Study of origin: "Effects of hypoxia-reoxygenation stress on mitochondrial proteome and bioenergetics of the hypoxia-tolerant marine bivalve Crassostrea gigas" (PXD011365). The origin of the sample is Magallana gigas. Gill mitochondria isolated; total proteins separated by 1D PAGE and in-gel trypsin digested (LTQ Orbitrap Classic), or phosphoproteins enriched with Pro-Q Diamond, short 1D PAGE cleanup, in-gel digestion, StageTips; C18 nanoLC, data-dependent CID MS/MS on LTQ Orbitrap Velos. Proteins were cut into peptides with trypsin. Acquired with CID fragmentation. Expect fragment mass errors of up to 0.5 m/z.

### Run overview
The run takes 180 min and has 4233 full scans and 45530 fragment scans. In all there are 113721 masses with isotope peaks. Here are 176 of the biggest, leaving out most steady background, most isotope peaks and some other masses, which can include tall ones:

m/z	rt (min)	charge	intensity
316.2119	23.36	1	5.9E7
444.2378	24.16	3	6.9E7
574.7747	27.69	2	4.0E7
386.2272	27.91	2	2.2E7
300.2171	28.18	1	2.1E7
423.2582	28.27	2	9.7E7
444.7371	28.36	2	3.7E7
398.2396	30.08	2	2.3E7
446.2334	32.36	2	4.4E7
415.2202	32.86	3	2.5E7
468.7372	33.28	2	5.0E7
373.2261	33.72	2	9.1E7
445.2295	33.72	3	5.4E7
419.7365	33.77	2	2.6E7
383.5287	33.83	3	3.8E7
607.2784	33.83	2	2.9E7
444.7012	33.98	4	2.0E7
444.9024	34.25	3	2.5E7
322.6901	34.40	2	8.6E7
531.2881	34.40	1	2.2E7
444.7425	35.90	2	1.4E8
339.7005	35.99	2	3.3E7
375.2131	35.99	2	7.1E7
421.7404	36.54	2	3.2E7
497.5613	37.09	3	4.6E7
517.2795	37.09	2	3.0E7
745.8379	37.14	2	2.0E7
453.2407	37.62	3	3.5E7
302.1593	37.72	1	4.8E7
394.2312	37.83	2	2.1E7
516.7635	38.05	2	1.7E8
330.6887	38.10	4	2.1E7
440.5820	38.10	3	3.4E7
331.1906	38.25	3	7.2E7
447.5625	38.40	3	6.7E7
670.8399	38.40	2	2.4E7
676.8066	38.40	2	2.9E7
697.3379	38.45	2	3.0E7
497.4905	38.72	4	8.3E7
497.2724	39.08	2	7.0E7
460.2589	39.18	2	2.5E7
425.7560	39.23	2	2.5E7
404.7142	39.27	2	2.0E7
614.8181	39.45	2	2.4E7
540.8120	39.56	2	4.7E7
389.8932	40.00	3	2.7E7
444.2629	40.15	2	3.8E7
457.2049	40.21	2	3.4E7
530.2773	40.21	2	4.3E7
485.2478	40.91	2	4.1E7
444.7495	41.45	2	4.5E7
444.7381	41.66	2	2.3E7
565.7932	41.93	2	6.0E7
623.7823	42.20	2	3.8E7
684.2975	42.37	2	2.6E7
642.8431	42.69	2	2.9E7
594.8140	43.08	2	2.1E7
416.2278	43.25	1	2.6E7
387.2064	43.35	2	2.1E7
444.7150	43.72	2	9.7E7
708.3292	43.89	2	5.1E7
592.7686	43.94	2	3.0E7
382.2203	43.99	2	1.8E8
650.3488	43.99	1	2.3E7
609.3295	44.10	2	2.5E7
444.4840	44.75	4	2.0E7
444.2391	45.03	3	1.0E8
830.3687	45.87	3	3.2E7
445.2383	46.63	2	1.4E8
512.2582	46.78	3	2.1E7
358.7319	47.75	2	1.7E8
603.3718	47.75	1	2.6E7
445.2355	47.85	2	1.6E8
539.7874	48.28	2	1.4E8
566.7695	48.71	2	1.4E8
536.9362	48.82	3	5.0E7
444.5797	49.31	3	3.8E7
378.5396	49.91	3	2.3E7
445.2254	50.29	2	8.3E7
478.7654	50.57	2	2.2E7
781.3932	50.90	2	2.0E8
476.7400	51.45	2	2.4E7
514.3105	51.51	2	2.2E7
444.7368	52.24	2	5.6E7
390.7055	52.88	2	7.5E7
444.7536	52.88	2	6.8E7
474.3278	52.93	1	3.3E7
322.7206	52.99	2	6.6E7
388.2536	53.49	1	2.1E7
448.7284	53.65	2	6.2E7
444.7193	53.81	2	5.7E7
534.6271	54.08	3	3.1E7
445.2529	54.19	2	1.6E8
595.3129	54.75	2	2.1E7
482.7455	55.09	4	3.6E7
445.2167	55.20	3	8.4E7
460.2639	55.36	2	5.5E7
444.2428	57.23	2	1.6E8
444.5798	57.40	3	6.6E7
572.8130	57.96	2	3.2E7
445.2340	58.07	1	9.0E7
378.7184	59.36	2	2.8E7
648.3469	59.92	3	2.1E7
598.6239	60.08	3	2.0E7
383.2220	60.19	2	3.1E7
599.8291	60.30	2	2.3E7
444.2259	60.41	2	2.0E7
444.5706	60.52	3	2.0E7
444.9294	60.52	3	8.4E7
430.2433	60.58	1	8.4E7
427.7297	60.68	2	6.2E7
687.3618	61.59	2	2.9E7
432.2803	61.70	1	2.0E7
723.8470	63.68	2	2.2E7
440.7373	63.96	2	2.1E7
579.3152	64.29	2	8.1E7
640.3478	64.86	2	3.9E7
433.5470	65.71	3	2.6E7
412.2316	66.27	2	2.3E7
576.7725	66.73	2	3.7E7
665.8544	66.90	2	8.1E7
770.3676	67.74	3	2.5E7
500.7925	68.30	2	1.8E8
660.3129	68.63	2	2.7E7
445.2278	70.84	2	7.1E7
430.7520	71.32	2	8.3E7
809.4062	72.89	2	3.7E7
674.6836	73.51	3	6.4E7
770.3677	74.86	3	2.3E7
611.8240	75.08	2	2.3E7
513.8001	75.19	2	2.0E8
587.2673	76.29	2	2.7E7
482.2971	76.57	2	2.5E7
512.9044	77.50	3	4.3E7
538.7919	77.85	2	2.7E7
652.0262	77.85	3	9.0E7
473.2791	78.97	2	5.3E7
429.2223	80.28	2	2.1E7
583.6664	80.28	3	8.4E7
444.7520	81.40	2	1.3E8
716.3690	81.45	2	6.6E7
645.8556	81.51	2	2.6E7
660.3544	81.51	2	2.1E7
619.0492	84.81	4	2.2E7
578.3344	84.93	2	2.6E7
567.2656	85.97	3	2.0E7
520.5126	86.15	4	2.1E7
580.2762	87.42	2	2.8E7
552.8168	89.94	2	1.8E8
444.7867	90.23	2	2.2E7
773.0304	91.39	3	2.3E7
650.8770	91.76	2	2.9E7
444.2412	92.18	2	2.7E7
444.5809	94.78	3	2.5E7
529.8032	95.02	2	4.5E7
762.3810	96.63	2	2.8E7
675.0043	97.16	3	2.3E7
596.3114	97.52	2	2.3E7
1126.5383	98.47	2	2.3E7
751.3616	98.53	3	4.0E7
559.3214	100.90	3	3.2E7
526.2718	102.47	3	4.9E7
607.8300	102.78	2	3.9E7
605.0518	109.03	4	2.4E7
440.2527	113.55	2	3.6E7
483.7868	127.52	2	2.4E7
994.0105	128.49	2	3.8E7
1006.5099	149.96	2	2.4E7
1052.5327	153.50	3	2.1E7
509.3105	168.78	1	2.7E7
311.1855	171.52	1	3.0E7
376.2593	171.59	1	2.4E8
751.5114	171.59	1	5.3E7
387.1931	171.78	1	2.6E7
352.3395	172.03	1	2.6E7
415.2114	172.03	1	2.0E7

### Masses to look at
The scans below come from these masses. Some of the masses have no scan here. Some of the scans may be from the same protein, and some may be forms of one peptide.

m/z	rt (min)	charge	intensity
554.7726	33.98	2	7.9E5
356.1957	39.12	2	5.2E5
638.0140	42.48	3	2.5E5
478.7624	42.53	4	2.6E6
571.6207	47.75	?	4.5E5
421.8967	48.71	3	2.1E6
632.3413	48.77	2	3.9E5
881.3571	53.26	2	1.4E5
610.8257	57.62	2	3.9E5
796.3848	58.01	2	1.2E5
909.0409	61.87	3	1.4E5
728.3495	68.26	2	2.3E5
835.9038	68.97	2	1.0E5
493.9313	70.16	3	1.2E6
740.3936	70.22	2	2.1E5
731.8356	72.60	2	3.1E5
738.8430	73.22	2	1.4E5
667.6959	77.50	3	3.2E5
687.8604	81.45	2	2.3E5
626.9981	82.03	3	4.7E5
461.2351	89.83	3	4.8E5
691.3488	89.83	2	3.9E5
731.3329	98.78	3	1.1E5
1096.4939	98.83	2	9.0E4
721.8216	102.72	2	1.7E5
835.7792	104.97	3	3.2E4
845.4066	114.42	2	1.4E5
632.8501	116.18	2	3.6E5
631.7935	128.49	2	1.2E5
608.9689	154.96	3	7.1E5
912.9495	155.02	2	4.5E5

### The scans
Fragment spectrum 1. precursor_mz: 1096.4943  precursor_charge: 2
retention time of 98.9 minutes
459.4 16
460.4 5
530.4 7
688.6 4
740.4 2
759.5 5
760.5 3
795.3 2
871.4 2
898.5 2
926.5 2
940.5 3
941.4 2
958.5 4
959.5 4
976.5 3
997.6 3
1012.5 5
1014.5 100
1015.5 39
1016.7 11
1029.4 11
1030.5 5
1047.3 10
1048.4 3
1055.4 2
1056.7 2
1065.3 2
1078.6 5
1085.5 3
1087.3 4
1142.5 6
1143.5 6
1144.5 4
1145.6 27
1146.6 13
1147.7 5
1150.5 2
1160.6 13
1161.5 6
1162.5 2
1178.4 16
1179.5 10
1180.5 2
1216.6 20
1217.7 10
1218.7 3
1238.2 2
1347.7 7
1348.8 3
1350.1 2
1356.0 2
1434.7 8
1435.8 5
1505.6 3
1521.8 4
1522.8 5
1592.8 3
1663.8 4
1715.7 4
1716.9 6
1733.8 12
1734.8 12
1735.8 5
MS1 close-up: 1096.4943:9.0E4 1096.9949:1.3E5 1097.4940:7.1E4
Interpretation: YASMFASSMAMPSAASAAPGASK (prob. 99%)
Peak assignments: 459.4 (y5 or y11^2), 530.4 (y6), 688.6 (y8), 740.4 (b7-H2O), 759.5 (y9), 760.5 (y9 isotope), 958.5 (b9-H2O), 976.5 (b9), 997.6 (y12-NH3), 1014.5 (y12), 1015.5 (y12 isotope), 1029.4 (b10-H2O), 1047.3 (b10), 1048.4 (b10 isotope), 1145.6 (y13), 1146.6 (y13 isotope), 1150.5 (a11), 1160.6 (b11-H2O), 1161.5 (b11-H2O isotope), 1178.4 (b11), 1179.5 (b11 isotope), 1216.6 (y14), 1217.7 (y14 isotope), 1347.7 (y15), 1348.8 (y15 isotope), 1434.7 (y16), 1435.8 (y16 isotope), 1521.8 (y17), 1522.8 (y17 isotope), 1592.8 (y18), 1715.7 (b18-H2O), 1733.8 (b18), 1734.8 (b18 isotope)

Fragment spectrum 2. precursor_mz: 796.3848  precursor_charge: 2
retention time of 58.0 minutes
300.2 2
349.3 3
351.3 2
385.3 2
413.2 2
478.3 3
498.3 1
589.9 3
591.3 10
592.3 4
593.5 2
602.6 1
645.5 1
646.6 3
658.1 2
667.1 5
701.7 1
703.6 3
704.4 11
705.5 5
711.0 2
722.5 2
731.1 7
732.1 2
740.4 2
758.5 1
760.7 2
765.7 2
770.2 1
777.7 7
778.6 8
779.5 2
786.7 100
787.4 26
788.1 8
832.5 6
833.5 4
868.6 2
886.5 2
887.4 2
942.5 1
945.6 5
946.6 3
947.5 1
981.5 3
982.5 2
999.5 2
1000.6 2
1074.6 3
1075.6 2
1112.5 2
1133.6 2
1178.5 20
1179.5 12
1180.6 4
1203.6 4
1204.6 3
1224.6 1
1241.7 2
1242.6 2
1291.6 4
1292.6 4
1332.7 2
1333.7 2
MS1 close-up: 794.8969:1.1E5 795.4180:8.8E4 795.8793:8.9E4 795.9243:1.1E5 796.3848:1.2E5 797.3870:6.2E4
Interpretation: ANNLPC(+57.02)MTADDLKK selected as M+1 (prob. 45%) / anything else (prob. 55%)
Peak assignments: 413.2 (b4), 589.9 (y10^2), 646.6 (y11^2), 703.6 (y12^2), 786.7 (prec-H2O^2), 1178.5 (y10), 1179.5 (y10 isotope), 1203.6 (b11), 1204.6 (b11 isotope), 1291.6 (y11), 1292.6 (y11 isotope)

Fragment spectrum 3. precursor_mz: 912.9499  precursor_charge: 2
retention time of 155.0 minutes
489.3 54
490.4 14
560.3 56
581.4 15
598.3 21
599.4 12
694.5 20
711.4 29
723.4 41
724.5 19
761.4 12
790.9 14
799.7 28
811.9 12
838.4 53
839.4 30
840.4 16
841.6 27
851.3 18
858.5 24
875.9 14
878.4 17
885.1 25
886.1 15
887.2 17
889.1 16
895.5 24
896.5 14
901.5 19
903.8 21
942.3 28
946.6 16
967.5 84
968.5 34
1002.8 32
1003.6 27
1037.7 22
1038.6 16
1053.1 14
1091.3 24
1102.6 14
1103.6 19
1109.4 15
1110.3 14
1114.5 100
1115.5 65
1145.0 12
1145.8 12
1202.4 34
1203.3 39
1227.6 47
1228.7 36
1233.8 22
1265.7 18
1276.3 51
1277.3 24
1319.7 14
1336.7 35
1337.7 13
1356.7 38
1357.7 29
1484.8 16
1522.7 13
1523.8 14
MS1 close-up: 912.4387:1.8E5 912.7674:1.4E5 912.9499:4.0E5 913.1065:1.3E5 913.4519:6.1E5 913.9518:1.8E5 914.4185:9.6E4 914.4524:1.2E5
Interpretation: INLQELFEDYAWQR (prob. 99%)
Peak assignments: 489.3 (y3), 490.4 (y3 isotope), 560.3 (y4), 581.4 (b5-NH3), 598.3 (b5), 694.5 (b6-NH3), 711.4 (b6), 723.4 (y5), 724.5 (y5 isotope), 838.4 (y6), 839.4 (y6 isotope), 841.6 (b7-NH3), 858.5 (b7), 903.8 (prec-H2O^2), 967.5 (y7), 968.5 (y7 isotope), 1102.6 (b9), 1114.5 (y8), 1115.5 (y8 isotope), 1227.6 (y9), 1228.7 (y9 isotope), 1265.7 (b10), 1319.7 (b11-NH3), 1336.7 (b11), 1337.7 (b11 isotope), 1356.7 (y10), 1357.7 (y10 isotope), 1484.8 (y11), 1522.7 (b12), 1523.8 (b12 isotope)

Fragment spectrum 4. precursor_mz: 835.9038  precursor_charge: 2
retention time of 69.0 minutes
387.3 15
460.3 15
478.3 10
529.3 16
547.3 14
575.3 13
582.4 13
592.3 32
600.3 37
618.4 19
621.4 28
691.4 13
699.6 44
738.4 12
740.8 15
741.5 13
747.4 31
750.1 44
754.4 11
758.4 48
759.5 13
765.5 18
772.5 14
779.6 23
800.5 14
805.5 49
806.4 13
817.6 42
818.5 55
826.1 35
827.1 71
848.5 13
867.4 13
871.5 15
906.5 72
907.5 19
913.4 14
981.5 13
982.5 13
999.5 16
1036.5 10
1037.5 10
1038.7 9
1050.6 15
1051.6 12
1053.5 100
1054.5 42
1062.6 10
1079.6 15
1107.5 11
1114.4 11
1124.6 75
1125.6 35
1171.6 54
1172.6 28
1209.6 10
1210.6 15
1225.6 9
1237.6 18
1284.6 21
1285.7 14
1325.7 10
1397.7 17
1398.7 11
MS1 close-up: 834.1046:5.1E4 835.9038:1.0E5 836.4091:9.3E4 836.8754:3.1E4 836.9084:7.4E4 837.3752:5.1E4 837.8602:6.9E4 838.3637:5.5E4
Interpretation: IC(+57.02)ILGDQIHC(+57.02)DQAK (prob. 99%)
Peak assignments: 387.3 (b3), 529.3 (a5), 621.4 (y5), 699.6 (y12^2), 758.4 (y6), 759.5 (y6 isotope), 779.6 (y13^2), 800.5 (b7), 827.1 (prec-H2O^2), 871.5 (y7), 913.4 (b8), 981.5 (y8-H2O), 999.5 (y8), 1050.6 (b9), 1051.6 (b9 isotope), 1114.4 (y9), 1171.6 (y10), 1172.6 (y10 isotope), 1210.6 (b10), 1284.6 (y11), 1285.7 (y11 isotope), 1325.7 (b11), 1397.7 (y12), 1398.7 (y12 isotope)

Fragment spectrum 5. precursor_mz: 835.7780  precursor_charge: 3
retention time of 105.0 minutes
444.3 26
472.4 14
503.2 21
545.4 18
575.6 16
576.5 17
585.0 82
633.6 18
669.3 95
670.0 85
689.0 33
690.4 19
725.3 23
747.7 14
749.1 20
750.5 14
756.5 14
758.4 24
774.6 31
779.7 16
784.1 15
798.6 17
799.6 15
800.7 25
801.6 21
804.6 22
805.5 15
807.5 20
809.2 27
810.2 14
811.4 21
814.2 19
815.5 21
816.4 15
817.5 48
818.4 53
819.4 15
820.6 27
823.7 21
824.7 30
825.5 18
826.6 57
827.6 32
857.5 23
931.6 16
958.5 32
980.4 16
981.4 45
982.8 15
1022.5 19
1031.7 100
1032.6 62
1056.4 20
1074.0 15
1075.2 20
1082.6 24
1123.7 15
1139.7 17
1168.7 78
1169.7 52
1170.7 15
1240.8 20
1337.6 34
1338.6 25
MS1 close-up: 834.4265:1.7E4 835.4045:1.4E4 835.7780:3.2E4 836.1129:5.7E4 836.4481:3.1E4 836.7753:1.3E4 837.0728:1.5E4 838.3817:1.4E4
Interpretation: DPSTRPSADEPLAPLTVNVTPSLK (prob. 90%)
Peak assignments: 444.3 (y4), 545.4 (y5), 585.0 (y11^2), 669.3 (b13^2), 725.3 (y14^2), 758.4 (y7), 774.6 (b15^2), 857.5 (y8), 931.6 (b18^2), 958.5 (y9), 981.4 (b19^2), 1022.5 (b20-H2O^2), 1031.7 (b20^2), 1056.4 (b10), 1123.7 (b22^2), 1168.7 (y11), 1169.7 (y11 isotope), 1337.6 (b13), 1338.6 (b13 isotope)

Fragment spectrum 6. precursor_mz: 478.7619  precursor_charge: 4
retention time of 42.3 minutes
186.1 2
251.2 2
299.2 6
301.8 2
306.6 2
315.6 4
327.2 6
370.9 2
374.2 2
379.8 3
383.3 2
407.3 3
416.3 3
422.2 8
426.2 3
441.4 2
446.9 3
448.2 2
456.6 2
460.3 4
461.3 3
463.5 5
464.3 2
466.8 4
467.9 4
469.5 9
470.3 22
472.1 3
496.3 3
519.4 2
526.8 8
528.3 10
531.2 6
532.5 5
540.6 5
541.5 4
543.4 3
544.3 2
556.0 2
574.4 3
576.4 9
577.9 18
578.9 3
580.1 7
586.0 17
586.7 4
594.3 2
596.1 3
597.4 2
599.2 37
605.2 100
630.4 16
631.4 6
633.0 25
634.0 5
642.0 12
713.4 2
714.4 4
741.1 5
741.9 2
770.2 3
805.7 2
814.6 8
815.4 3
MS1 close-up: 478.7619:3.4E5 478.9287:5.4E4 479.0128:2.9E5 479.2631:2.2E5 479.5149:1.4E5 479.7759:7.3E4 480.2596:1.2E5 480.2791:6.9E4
Interpretation: VGKFPTQVSHQESLVQK (prob. 99%)
Peak assignments: 528.3 (y9^2), 574.4 (y5), 577.9 (y10^2), 586.0 (y15^3), 599.2 (y16-H2O^3), 605.2 (b11^2 or y16^3), 630.4 (b6), 631.4 (b6 isotope), 633.0 (y11-H2O^2), 642.0 (y11^2)

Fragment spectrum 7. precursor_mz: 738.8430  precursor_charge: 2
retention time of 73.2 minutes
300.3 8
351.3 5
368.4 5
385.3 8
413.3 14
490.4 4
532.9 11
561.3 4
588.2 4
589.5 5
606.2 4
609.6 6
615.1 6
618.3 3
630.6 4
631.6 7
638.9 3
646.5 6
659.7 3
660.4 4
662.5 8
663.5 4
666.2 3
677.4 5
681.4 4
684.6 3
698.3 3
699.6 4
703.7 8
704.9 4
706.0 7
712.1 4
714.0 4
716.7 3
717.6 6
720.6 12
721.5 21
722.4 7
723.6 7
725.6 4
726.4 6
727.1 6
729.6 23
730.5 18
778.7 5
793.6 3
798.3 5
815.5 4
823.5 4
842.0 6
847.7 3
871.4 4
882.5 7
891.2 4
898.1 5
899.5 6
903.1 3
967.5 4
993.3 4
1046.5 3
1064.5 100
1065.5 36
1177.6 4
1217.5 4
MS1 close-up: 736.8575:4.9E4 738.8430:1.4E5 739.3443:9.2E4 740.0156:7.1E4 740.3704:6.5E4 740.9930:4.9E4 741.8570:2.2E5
Interpretation: ANNLPC(+71.04)MTADDLK (prob. 90%)
Peak assignments: 300.3 (b3), 385.3 (a4), 413.3 (b4), 490.4 (y4), 532.9 (y9^2), 561.3 (y5), 662.5 (y6), 663.5 (y6 isotope), 684.6 (b6), 729.6 (prec-H2O^2), 793.6 (y7), 815.5 (b7), 899.5 (b8-NH3), 967.5 (y8), 1046.5 (y9-H2O), 1064.5 (y9), 1065.5 (y9 isotope), 1177.6 (y10), 1217.5 (b11)

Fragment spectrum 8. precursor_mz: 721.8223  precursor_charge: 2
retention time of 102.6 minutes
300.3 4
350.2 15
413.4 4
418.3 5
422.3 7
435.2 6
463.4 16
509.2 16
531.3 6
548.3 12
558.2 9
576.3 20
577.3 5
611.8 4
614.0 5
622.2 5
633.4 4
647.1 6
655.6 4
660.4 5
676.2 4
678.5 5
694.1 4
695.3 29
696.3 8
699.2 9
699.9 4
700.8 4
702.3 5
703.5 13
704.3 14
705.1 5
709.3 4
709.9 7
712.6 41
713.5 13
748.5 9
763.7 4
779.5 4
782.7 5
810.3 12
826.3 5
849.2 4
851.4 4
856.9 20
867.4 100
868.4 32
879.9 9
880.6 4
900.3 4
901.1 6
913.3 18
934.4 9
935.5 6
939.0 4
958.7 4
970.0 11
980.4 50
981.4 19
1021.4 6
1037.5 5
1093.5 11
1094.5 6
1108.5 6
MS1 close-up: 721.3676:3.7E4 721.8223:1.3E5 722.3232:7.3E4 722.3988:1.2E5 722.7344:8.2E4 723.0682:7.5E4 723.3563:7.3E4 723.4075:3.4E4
Interpretation: YGEILGDWSC(+57.02)SR (prob. 99%)
Peak assignments: 350.2 (b3), 422.3 (y3), 435.2 (a4), 463.4 (b4), 509.2 (y4), 548.3 (a5), 558.2 (b5-H2O), 576.3 (b5), 577.3 (b5 isotope), 611.8 (y10^2), 633.4 (b6), 695.3 (y5), 696.3 (y5 isotope), 712.6 (prec-H2O^2), 748.5 (b7), 810.3 (y6), 867.4 (y7), 868.4 (y7 isotope), 934.4 (b8), 935.5 (b8 isotope), 980.4 (y8), 981.4 (y8 isotope), 1021.4 (b9), 1093.5 (y9), 1094.5 (y9 isotope)

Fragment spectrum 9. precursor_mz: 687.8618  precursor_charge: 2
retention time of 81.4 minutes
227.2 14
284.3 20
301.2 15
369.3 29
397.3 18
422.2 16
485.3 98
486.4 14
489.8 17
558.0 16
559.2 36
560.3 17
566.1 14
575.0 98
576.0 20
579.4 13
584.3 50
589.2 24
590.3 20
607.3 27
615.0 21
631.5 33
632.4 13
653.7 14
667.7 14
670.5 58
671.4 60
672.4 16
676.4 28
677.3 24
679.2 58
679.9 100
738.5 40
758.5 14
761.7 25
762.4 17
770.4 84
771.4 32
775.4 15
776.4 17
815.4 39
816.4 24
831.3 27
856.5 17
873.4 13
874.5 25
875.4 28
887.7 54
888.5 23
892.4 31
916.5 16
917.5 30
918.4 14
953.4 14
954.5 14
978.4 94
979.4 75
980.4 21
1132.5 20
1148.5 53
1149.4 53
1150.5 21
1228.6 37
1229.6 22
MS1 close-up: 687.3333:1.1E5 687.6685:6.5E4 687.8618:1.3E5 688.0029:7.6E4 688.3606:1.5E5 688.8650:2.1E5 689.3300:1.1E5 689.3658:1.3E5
Interpretation: IIGIYQQHFGAQ (prob. 99%)
Peak assignments: 227.2 (b2), 284.3 (b3), 369.3 (a4), 397.3 (b4), 422.2 (y4), 489.8 (y8^2), 559.2 (y5), 560.3 (b5), 575.0 (y10^2), 579.4 (b10^2), 631.5 (y11^2), 679.2 (prec-H2O^2), 815.4 (y7), 953.4 (b8), 978.4 (y8), 979.4 (y8 isotope), 1148.5 (y10), 1228.6 (b11), 1229.6 (b11 isotope)

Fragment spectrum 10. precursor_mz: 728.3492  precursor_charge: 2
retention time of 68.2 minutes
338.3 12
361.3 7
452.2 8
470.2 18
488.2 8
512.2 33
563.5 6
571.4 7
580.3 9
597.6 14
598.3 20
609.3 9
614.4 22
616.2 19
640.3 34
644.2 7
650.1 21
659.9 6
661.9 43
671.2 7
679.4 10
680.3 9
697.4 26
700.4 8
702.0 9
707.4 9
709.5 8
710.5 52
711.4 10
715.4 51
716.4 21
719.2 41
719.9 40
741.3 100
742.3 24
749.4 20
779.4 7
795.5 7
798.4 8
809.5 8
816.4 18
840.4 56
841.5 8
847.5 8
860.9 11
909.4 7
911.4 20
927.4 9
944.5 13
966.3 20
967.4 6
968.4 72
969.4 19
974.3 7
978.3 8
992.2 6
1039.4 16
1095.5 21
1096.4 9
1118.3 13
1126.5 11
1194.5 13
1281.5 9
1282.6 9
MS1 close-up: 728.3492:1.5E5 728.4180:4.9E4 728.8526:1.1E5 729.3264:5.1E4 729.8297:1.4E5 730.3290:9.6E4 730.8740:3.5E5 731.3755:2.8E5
Interpretation: DLTSAGAVTQC(+71.04)YR (prob. 90%)
Peak assignments: 470.2 (b5-H2O), 488.2 (b5), 512.2 (y3), 598.3 (b7-H2O), 614.4 (y11^2), 616.2 (b7), 640.3 (y4), 661.9 (y12-H2O^2), 697.4 (b8-H2O), 715.4 (b8), 716.4 (b8 isotope), 719.2 (prec-H2O^2), 741.3 (y5), 742.3 (y5 isotope), 798.4 (b9-H2O), 816.4 (b9), 840.4 (y6), 841.5 (y6 isotope), 911.4 (y7), 927.4 (b10-NH3), 944.5 (b10), 968.4 (y8), 969.4 (y8 isotope), 1039.4 (y9), 1126.5 (y10), 1281.5 (b12)

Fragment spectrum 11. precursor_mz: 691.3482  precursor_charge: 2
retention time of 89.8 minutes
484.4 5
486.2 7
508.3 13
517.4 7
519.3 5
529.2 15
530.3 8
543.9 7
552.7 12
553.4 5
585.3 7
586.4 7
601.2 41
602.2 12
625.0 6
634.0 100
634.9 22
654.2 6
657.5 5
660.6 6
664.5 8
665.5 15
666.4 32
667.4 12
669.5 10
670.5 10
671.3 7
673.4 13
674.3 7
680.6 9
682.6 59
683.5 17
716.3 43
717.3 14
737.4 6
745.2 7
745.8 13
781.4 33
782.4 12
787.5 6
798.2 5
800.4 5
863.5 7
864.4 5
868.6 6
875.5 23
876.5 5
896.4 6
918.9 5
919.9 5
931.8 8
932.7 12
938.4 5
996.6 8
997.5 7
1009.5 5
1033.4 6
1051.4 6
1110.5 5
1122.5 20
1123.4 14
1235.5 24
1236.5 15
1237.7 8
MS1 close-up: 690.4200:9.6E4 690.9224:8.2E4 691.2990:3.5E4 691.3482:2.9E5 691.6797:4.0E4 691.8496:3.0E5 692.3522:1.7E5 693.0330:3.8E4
Interpretation: DRLTDDFSTALK (prob. 99%)
Peak assignments: 486.2 (b4), 519.3 (y5), 601.2 (b5), 602.2 (b5 isotope), 634.0 (y11^2), 666.4 (y6), 667.4 (y6 isotope), 682.6 (prec-H2O^2), 716.3 (b6), 717.3 (b6 isotope), 781.4 (y7), 782.4 (y7 isotope), 896.4 (y8), 1033.4 (b9-H2O), 1051.4 (b9), 1110.5 (y10), 1122.5 (b10), 1123.4 (b10 isotope), 1235.5 (b11), 1236.5 (b11 isotope)

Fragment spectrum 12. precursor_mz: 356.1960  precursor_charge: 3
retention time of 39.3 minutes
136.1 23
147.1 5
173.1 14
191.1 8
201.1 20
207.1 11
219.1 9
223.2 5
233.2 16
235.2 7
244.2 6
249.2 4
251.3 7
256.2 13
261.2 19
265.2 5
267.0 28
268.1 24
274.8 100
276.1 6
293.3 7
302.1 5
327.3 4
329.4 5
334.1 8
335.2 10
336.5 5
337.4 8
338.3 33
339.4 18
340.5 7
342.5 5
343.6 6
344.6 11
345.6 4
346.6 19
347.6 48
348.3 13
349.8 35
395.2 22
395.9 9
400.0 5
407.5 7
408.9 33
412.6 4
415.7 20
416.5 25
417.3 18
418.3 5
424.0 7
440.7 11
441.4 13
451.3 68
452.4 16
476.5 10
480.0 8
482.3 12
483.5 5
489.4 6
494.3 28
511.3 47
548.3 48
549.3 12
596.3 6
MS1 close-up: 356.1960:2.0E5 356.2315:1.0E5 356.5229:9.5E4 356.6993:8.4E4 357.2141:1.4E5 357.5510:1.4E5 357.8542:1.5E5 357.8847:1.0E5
Interpretation: no peptide assigned

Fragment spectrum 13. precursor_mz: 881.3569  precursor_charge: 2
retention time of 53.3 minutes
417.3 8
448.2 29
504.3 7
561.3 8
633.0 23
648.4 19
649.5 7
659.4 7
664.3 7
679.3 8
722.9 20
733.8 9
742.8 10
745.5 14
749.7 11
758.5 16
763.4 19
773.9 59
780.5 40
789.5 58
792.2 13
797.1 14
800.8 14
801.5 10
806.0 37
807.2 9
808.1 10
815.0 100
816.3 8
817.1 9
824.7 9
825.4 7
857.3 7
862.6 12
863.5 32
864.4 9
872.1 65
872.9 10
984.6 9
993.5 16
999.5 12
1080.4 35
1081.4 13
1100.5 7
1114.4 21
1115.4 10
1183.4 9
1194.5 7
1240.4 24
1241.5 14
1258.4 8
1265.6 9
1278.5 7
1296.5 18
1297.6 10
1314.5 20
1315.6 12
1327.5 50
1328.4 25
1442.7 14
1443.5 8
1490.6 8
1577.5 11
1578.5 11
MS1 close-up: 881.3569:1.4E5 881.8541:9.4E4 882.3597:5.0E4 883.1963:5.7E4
Interpretation: IASYSC(+57.02)SDDDSLKGED (prob. 99%)
Peak assignments: 417.3 (b4-H2O), 448.2 (y4), 504.3 (b5-H2O), 561.3 (y5), 648.4 (y6), 649.5 (y6 isotope), 763.4 (y7), 780.5 (y14-H2O^2), 789.5 (y14^2), 806.0 (b15-H2O^2), 815.0 (b15^2), 872.1 (prec-H2O^2), 993.5 (y9), 999.5 (b9), 1080.4 (y10), 1081.4 (y10 isotope), 1114.4 (b10), 1115.4 (b10 isotope), 1183.4 (b11-H2O), 1240.4 (y11), 1241.5 (y11 isotope), 1296.5 (b12-H2O), 1297.6 (b12-H2O isotope), 1314.5 (b12), 1315.6 (b12 isotope), 1327.5 (y12), 1328.4 (y12 isotope), 1442.7 (b13), 1443.5 (b13 isotope), 1490.6 (y13), 1577.5 (y14), 1578.5 (y14 isotope)

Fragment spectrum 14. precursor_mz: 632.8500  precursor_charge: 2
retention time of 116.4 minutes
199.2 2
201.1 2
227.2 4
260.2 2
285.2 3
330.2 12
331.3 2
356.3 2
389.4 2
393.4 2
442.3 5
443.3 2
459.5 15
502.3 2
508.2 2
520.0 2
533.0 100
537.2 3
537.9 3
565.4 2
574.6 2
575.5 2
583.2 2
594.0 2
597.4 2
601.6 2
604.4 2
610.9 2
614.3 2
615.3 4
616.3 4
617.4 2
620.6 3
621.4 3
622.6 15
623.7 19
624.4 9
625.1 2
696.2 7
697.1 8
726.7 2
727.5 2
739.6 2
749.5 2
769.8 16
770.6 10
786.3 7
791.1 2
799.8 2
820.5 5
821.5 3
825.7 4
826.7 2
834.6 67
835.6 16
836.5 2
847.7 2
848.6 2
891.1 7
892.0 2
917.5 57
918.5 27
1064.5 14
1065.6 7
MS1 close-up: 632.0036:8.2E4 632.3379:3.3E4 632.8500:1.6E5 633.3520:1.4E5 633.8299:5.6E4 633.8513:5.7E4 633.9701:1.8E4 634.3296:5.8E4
Interpretation: VTFPAQLDVFK (prob. 99%)
Peak assignments: 330.2 (b3-H2O), 459.5 (y8^2), 508.2 (y4), 533.0 (y9^2), 621.4 (y5), 623.7 (prec-H2O^2), 739.6 (b7-H2O), 749.5 (y6), 820.5 (y7), 821.5 (y7 isotope), 917.5 (y8), 918.5 (y8 isotope), 1064.5 (y9), 1065.6 (y9 isotope)

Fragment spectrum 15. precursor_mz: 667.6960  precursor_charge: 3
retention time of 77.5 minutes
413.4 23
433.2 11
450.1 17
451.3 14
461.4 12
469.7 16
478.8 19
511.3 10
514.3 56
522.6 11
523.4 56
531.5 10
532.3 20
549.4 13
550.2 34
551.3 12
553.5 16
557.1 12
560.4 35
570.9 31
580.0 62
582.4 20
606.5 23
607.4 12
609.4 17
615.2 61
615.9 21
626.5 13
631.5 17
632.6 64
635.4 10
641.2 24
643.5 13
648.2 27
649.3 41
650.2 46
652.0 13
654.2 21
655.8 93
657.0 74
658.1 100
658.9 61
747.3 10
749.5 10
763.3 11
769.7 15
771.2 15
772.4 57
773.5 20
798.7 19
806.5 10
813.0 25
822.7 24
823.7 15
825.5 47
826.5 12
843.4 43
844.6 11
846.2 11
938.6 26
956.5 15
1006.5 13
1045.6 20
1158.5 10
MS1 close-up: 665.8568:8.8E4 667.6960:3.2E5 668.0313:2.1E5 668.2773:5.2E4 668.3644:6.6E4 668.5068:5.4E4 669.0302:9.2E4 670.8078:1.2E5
Interpretation: YGIKDAPQTAIATPLGQTR (prob. 90%)
Peak assignments: 461.4 (y4), 478.8 (y9^2 or b9-H2O^2), 514.3 (y10^2), 523.4 (b10^2), 570.9 (b11-H2O^2), 580.0 (b11^2), 606.5 (b12-H2O^2), 615.2 (b12^2), 648.2 (b6), 771.2 (b15^2), 772.4 (y7), 773.5 (y7 isotope), 843.4 (y8), 844.6 (y8 isotope), 956.5 (y9), 1045.6 (b10), 1158.5 (b11)

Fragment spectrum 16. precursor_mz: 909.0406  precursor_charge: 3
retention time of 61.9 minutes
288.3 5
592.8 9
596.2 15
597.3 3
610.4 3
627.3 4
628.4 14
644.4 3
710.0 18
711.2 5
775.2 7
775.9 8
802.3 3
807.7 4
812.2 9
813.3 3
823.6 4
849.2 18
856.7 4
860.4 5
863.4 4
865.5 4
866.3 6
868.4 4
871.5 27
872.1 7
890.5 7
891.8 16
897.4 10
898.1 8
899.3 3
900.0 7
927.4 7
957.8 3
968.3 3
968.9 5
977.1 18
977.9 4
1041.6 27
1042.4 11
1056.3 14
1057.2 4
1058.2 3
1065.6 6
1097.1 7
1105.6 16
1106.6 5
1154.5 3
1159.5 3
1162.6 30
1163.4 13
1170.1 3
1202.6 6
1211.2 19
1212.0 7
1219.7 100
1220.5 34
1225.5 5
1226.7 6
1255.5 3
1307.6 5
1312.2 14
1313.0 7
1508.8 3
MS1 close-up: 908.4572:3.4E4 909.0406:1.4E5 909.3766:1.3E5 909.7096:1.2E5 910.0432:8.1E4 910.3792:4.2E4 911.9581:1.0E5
Interpretation: LC(+71.04)NNQEQQFMYAKEDTDC(+57.02)C(+57.02)TR (prob. 75%) / anything else (prob. 25%)
Peak assignments: 288.3 (b2), 592.8 (y9^2), 596.2 (y4), 597.3 (y4 isotope), 627.3 (b5-NH3), 628.4 (y10^2), 644.4 (b5), 710.0 (y11^2), 812.2 (y6), 813.3 (y6 isotope), 849.2 (y13^2), 871.5 (y20^3), 900.0 (b14^2), 927.4 (y7), 977.1 (y15^2), 1041.6 (y16^2), 1056.3 (y8), 1057.2 (y8 isotope), 1065.6 (b17^2), 1105.6 (y17^2), 1159.5 (b9-NH3), 1162.6 (y18^2), 1219.7 (y19^2), 1225.5 (b19^2), 1255.5 (y10), 1307.6 (b10)

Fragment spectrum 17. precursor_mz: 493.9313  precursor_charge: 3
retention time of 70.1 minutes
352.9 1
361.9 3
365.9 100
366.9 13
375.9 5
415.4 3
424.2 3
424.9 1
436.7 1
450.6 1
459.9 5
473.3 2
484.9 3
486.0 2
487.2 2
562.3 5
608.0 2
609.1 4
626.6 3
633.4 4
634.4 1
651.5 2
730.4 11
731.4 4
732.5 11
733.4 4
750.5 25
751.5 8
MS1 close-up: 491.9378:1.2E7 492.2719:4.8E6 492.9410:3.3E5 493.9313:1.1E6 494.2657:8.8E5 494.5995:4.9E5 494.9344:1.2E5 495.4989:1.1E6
Interpretation: DLAHLTVPAAEQSK (prob. 99%)
Peak assignments: 365.9 (y7^2), 375.9 (b7^2), 424.2 (b8^2), 459.9 (b9^2), 562.3 (y5), 626.6 (y12^2), 651.5 (b6), 730.4 (y7), 731.4 (y7 isotope), 732.5 (b7-H2O), 733.4 (b7-H2O isotope), 750.5 (b7), 751.5 (b7 isotope)

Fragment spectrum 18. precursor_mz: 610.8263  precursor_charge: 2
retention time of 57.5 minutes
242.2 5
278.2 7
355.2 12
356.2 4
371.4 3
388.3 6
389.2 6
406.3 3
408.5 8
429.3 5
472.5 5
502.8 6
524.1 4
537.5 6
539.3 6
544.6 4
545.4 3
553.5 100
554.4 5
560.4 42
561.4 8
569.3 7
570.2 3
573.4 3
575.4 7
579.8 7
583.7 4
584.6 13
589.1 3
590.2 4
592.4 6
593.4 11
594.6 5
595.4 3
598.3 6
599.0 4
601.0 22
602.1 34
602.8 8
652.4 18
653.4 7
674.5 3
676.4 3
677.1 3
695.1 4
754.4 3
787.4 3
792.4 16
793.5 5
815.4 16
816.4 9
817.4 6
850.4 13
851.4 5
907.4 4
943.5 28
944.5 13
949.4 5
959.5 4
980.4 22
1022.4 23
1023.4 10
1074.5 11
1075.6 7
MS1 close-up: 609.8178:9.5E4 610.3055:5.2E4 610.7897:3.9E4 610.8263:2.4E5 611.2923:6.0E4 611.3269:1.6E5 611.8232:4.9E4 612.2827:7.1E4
Interpretation: DRVPALYQMK (prob. 99%)
Peak assignments: 278.2 (y2), 389.2 (y3-NH3), 406.3 (y3), 408.5 (b7^2), 539.3 (b5), 553.5 (y9^2), 569.3 (y4), 570.2 (y4 isotope), 602.1 (prec-H2O^2), 652.4 (b6), 653.4 (b6 isotope), 787.4 (a7), 815.4 (b7), 816.4 (b7 isotope), 850.4 (y7), 851.4 (y7 isotope), 943.5 (b8), 944.5 (b8 isotope), 949.4 (y8), 1074.5 (b9), 1075.6 (b9 isotope)

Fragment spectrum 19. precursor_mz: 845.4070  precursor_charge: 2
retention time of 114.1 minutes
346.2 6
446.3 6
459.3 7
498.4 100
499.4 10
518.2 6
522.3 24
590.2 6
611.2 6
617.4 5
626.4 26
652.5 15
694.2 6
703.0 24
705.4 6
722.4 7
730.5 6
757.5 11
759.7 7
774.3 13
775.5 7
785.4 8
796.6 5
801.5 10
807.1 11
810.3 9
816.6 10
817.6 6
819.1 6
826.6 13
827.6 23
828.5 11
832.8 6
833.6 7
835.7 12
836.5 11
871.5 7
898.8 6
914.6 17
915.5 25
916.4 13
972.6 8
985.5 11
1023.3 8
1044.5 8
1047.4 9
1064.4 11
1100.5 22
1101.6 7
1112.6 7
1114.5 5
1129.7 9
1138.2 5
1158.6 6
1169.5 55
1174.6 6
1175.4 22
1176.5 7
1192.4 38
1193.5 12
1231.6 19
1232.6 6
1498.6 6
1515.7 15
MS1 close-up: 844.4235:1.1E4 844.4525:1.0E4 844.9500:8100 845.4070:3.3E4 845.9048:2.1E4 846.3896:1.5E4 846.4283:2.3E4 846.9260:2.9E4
Interpretation: VMDIMDNNMQPLIR (prob. 99%)
Peak assignments: 346.2 (b3), 459.3 (b4), 498.4 (y4), 499.4 (y4 isotope), 590.2 (b5), 626.4 (y5), 705.4 (b6), 730.5 (y12^2), 757.5 (y6), 871.5 (y7), 985.5 (y8), 1047.4 (b9-NH3), 1064.4 (b9), 1100.5 (y9), 1101.6 (y9 isotope), 1174.6 (b10-H2O), 1175.4 (b10-NH3), 1176.5 (b10-NH3 isotope), 1192.4 (b10), 1193.5 (b10 isotope), 1231.6 (y10), 1232.6 (y10 isotope), 1498.6 (b13-NH3), 1515.7 (b13)

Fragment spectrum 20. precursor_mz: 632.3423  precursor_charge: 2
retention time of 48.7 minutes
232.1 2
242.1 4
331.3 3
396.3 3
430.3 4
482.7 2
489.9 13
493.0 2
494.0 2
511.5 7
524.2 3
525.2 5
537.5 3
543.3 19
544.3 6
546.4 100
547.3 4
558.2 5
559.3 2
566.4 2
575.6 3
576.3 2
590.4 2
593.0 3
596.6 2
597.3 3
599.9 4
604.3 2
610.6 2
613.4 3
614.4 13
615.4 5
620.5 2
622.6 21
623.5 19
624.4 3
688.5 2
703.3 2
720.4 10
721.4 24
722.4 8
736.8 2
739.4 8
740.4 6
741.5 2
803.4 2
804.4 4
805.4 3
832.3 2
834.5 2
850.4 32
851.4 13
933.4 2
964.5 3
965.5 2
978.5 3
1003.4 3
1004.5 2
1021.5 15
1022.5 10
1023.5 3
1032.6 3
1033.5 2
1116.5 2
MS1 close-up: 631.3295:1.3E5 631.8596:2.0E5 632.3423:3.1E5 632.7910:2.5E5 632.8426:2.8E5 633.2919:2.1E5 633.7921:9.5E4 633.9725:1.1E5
Interpretation: GDLKEYQVVGR (prob. 90%)
Peak assignments: 232.1 (y2), 331.3 (y3), 396.3 (b4-H2O), 430.3 (y4), 489.9 (y8^2), 525.2 (b5-H2O), 543.3 (b5), 544.3 (b5 isotope), 546.4 (y9^2), 558.2 (y5), 559.3 (y5 isotope), 721.4 (y6), 722.4 (y6 isotope), 834.5 (b7), 850.4 (y7), 851.4 (y7 isotope), 933.4 (b8), 978.5 (y8), 1032.6 (b9), 1033.5 (b9 isotope)

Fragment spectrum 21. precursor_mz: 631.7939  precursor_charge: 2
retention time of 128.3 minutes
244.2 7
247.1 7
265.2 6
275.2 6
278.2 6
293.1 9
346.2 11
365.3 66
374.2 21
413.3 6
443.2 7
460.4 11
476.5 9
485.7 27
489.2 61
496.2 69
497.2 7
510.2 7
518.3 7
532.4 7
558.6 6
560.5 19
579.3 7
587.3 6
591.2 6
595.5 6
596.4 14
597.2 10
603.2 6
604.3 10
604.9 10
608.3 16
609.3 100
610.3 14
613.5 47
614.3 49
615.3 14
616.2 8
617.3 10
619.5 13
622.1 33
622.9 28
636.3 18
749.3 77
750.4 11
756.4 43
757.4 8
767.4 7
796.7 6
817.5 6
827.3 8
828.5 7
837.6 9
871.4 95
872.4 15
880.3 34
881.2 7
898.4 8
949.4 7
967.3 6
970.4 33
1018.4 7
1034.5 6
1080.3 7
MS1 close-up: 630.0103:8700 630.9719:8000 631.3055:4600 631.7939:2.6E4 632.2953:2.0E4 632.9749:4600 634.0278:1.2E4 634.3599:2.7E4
Interpretation: EYVDFLMSMK (prob. 99%)
Peak assignments: 265.2 (a2), 275.2 (b2-H2O), 278.2 (y2), 293.1 (b2), 365.3 (y3), 374.2 (b3-H2O), 485.7 (y8^2), 489.2 (b4-H2O), 496.2 (y4), 497.2 (y4 isotope), 591.2 (y5-H2O), 609.3 (y5), 610.3 (y5 isotope), 636.3 (b5-H2O), 749.3 (b6-H2O), 750.4 (b6-H2O isotope), 756.4 (y6), 757.4 (y6 isotope), 767.4 (b6), 871.4 (y7), 872.4 (y7 isotope), 880.3 (b7-H2O), 881.2 (b7-H2O isotope), 898.4 (b7), 970.4 (y8)

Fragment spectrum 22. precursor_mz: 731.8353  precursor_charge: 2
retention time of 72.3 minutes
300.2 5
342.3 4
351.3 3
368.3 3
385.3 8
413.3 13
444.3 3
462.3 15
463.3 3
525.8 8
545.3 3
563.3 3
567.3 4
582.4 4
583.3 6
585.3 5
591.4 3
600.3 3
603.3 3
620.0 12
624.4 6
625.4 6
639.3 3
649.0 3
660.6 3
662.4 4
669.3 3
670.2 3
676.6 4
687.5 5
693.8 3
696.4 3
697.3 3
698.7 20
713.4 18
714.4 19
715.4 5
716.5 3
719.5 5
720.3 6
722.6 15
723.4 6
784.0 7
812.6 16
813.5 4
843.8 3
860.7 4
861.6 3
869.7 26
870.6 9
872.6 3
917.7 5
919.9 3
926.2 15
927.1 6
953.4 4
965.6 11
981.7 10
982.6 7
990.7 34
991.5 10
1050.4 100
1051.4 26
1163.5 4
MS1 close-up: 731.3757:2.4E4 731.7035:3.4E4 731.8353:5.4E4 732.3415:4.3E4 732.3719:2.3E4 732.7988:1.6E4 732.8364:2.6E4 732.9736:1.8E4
Compared with scan 7, this peptide measures about 14.02 Da lighter. Recurring here: that scan's b3, b4 and y6. Shifted by that mass: scan 7's b6 to 670.2, y8 to 953.4, y9 to 1050.4, y10 to 1163.5.
Interpretation: ANNLPC(+57.02)MTADDLK (prob. 99%)
Peak assignments: 300.2 (b3), 385.3 (a4), 413.3 (b4), 662.4 (y6), 670.2 (b6), 953.4 (y8), 1050.4 (y9), 1051.4 (y9 isotope), 1163.5 (y10)

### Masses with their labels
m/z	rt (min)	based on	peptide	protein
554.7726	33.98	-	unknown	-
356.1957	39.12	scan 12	unknown	-
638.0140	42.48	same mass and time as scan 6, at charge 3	VGKFPTQVSHQESLVQK	Large ribosomal subunit protein uL1 (A0A8W8MU73)
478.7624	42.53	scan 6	VGKFPTQVSHQESLVQK	Large ribosomal subunit protein uL1 (A0A8W8MU73)
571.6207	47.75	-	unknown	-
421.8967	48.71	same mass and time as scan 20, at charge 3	GDLKEYQVVGR	60S ribosomal protein L18a (K1RDM2)
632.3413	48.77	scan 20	GDLKEYQVVGR	60S ribosomal protein L18a (K1RDM2)
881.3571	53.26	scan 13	IASYSC(+57.02)SDDDSLKGED	Uncharacterized protein (K1QRY9)
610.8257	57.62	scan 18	DRVPALYQMK	60S ribosomal protein L18a (K1RDM2)
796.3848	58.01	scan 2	ANNLPC(+57.02)MTADDLKK selected as M+1 (only a guess)	Large ribosomal subunit protein uL1 (A0A8W8MU73), if the peptide is right
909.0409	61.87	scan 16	LC(+71.04)NNQEQQFMYAKEDTDC(+57.02)C(+57.02)TR (uncertain)	Phospholipid scramblase (A0A8W8LBV4), if the peptide is right
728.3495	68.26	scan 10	DLTSAGAVTQC(+71.04)YR	60S ribosomal protein L18a (K1RDM2)
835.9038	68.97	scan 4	IC(+57.02)ILGDQIHC(+57.02)DQAK	Large ribosomal subunit protein uL1 (A0A8W8MU73)
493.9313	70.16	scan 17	DLAHLTVPAAEQSK	Syntaxin-7 (A0A8W8P4F7)
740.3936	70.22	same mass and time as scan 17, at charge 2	DLAHLTVPAAEQSK	Syntaxin-7 (A0A8W8P4F7)
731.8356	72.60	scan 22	ANNLPC(+57.02)MTADDLK	Large ribosomal subunit protein uL1 (A0A8W8MU73)
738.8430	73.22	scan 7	ANNLPC(+71.04)MTADDLK	Large ribosomal subunit protein uL1 (A0A8W8MU73)
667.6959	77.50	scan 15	YGIKDAPQTAIATPLGQTR	DUF7789 domain-containing protein (A0A8W8LY11)
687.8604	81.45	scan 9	IIGIYQQHFGAQ	J domain-containing protein (A0A8W8HKX8)
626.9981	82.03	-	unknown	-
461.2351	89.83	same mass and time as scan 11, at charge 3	DRLTDDFSTALK	Syntaxin-7 (A0A8W8P4F7)
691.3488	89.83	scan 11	DRLTDDFSTALK	Syntaxin-7 (A0A8W8P4F7)
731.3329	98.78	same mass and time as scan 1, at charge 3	YASMFASSMAMPSAASAAPGASK	Mitochondrial import receptor subunit TOM20 homolog (K1PSL3)
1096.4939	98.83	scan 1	YASMFASSMAMPSAASAAPGASK	Mitochondrial import receptor subunit TOM20 homolog (K1PSL3)
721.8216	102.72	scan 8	YGEILGDWSC(+57.02)SR	Uncharacterized protein (K1Q412)
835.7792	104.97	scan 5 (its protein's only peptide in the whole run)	DPSTRPSADEPLAPLTVNVTPSLK	Cysteine and histidine-rich domain-containing protein 1 (A0A8W8J2K2) (rests on one peptide)
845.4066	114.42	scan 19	VMDIMDNNMQPLIR	Phospholipid scramblase (A0A8W8LBV4)
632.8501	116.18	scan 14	VTFPAQLDVFK	Phospholipid scramblase (A0A8W8LBV4)
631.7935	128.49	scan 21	EYVDFLMSMK	Complement component 1 Q subcomponent-binding protein, mitochondrial (A0A8W8KW40)
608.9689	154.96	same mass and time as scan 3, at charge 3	INLQELFEDYAWQR	Uncharacterized protein (K1QRY9)
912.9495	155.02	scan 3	INLQELFEDYAWQR	Uncharacterized protein (K1QRY9)

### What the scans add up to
- Scans 3 and 13: 2 peptides of Uncharacterized protein (CGI_10004918, K1QRY9, Magallana gigas). These scans cover residues 9-22 and 292-307 of its 307 residues.
- Scans 4, 6, 7 and 22: 3 peptides of Large ribosomal subunit protein uL1 (A0A8W8MU73, Magallana gigas). These scans cover residues 64-90 and 130-146 of its 216 residues. Scan 2 may belong here too.
- Scans 10, 18 and 20: 3 peptides of 60S ribosomal protein L18a (CGI_10026412, K1RDM2, Magallana gigas). These scans cover residues 5-15, 22-31 and 99-111 of its 176 residues.
- Scans 11 and 17: 2 peptides of Syntaxin-7 (A0A8W8P4F7, Magallana gigas). These scans cover residues 93-106 and 112-123 of its 286 residues.
- Scans 14 and 19: 2 peptides of Phospholipid scramblase (A0A8W8LBV4, Magallana gigas). These scans cover residues 101-114 and 218-228 of its 250 residues. Scan 16 may belong here too.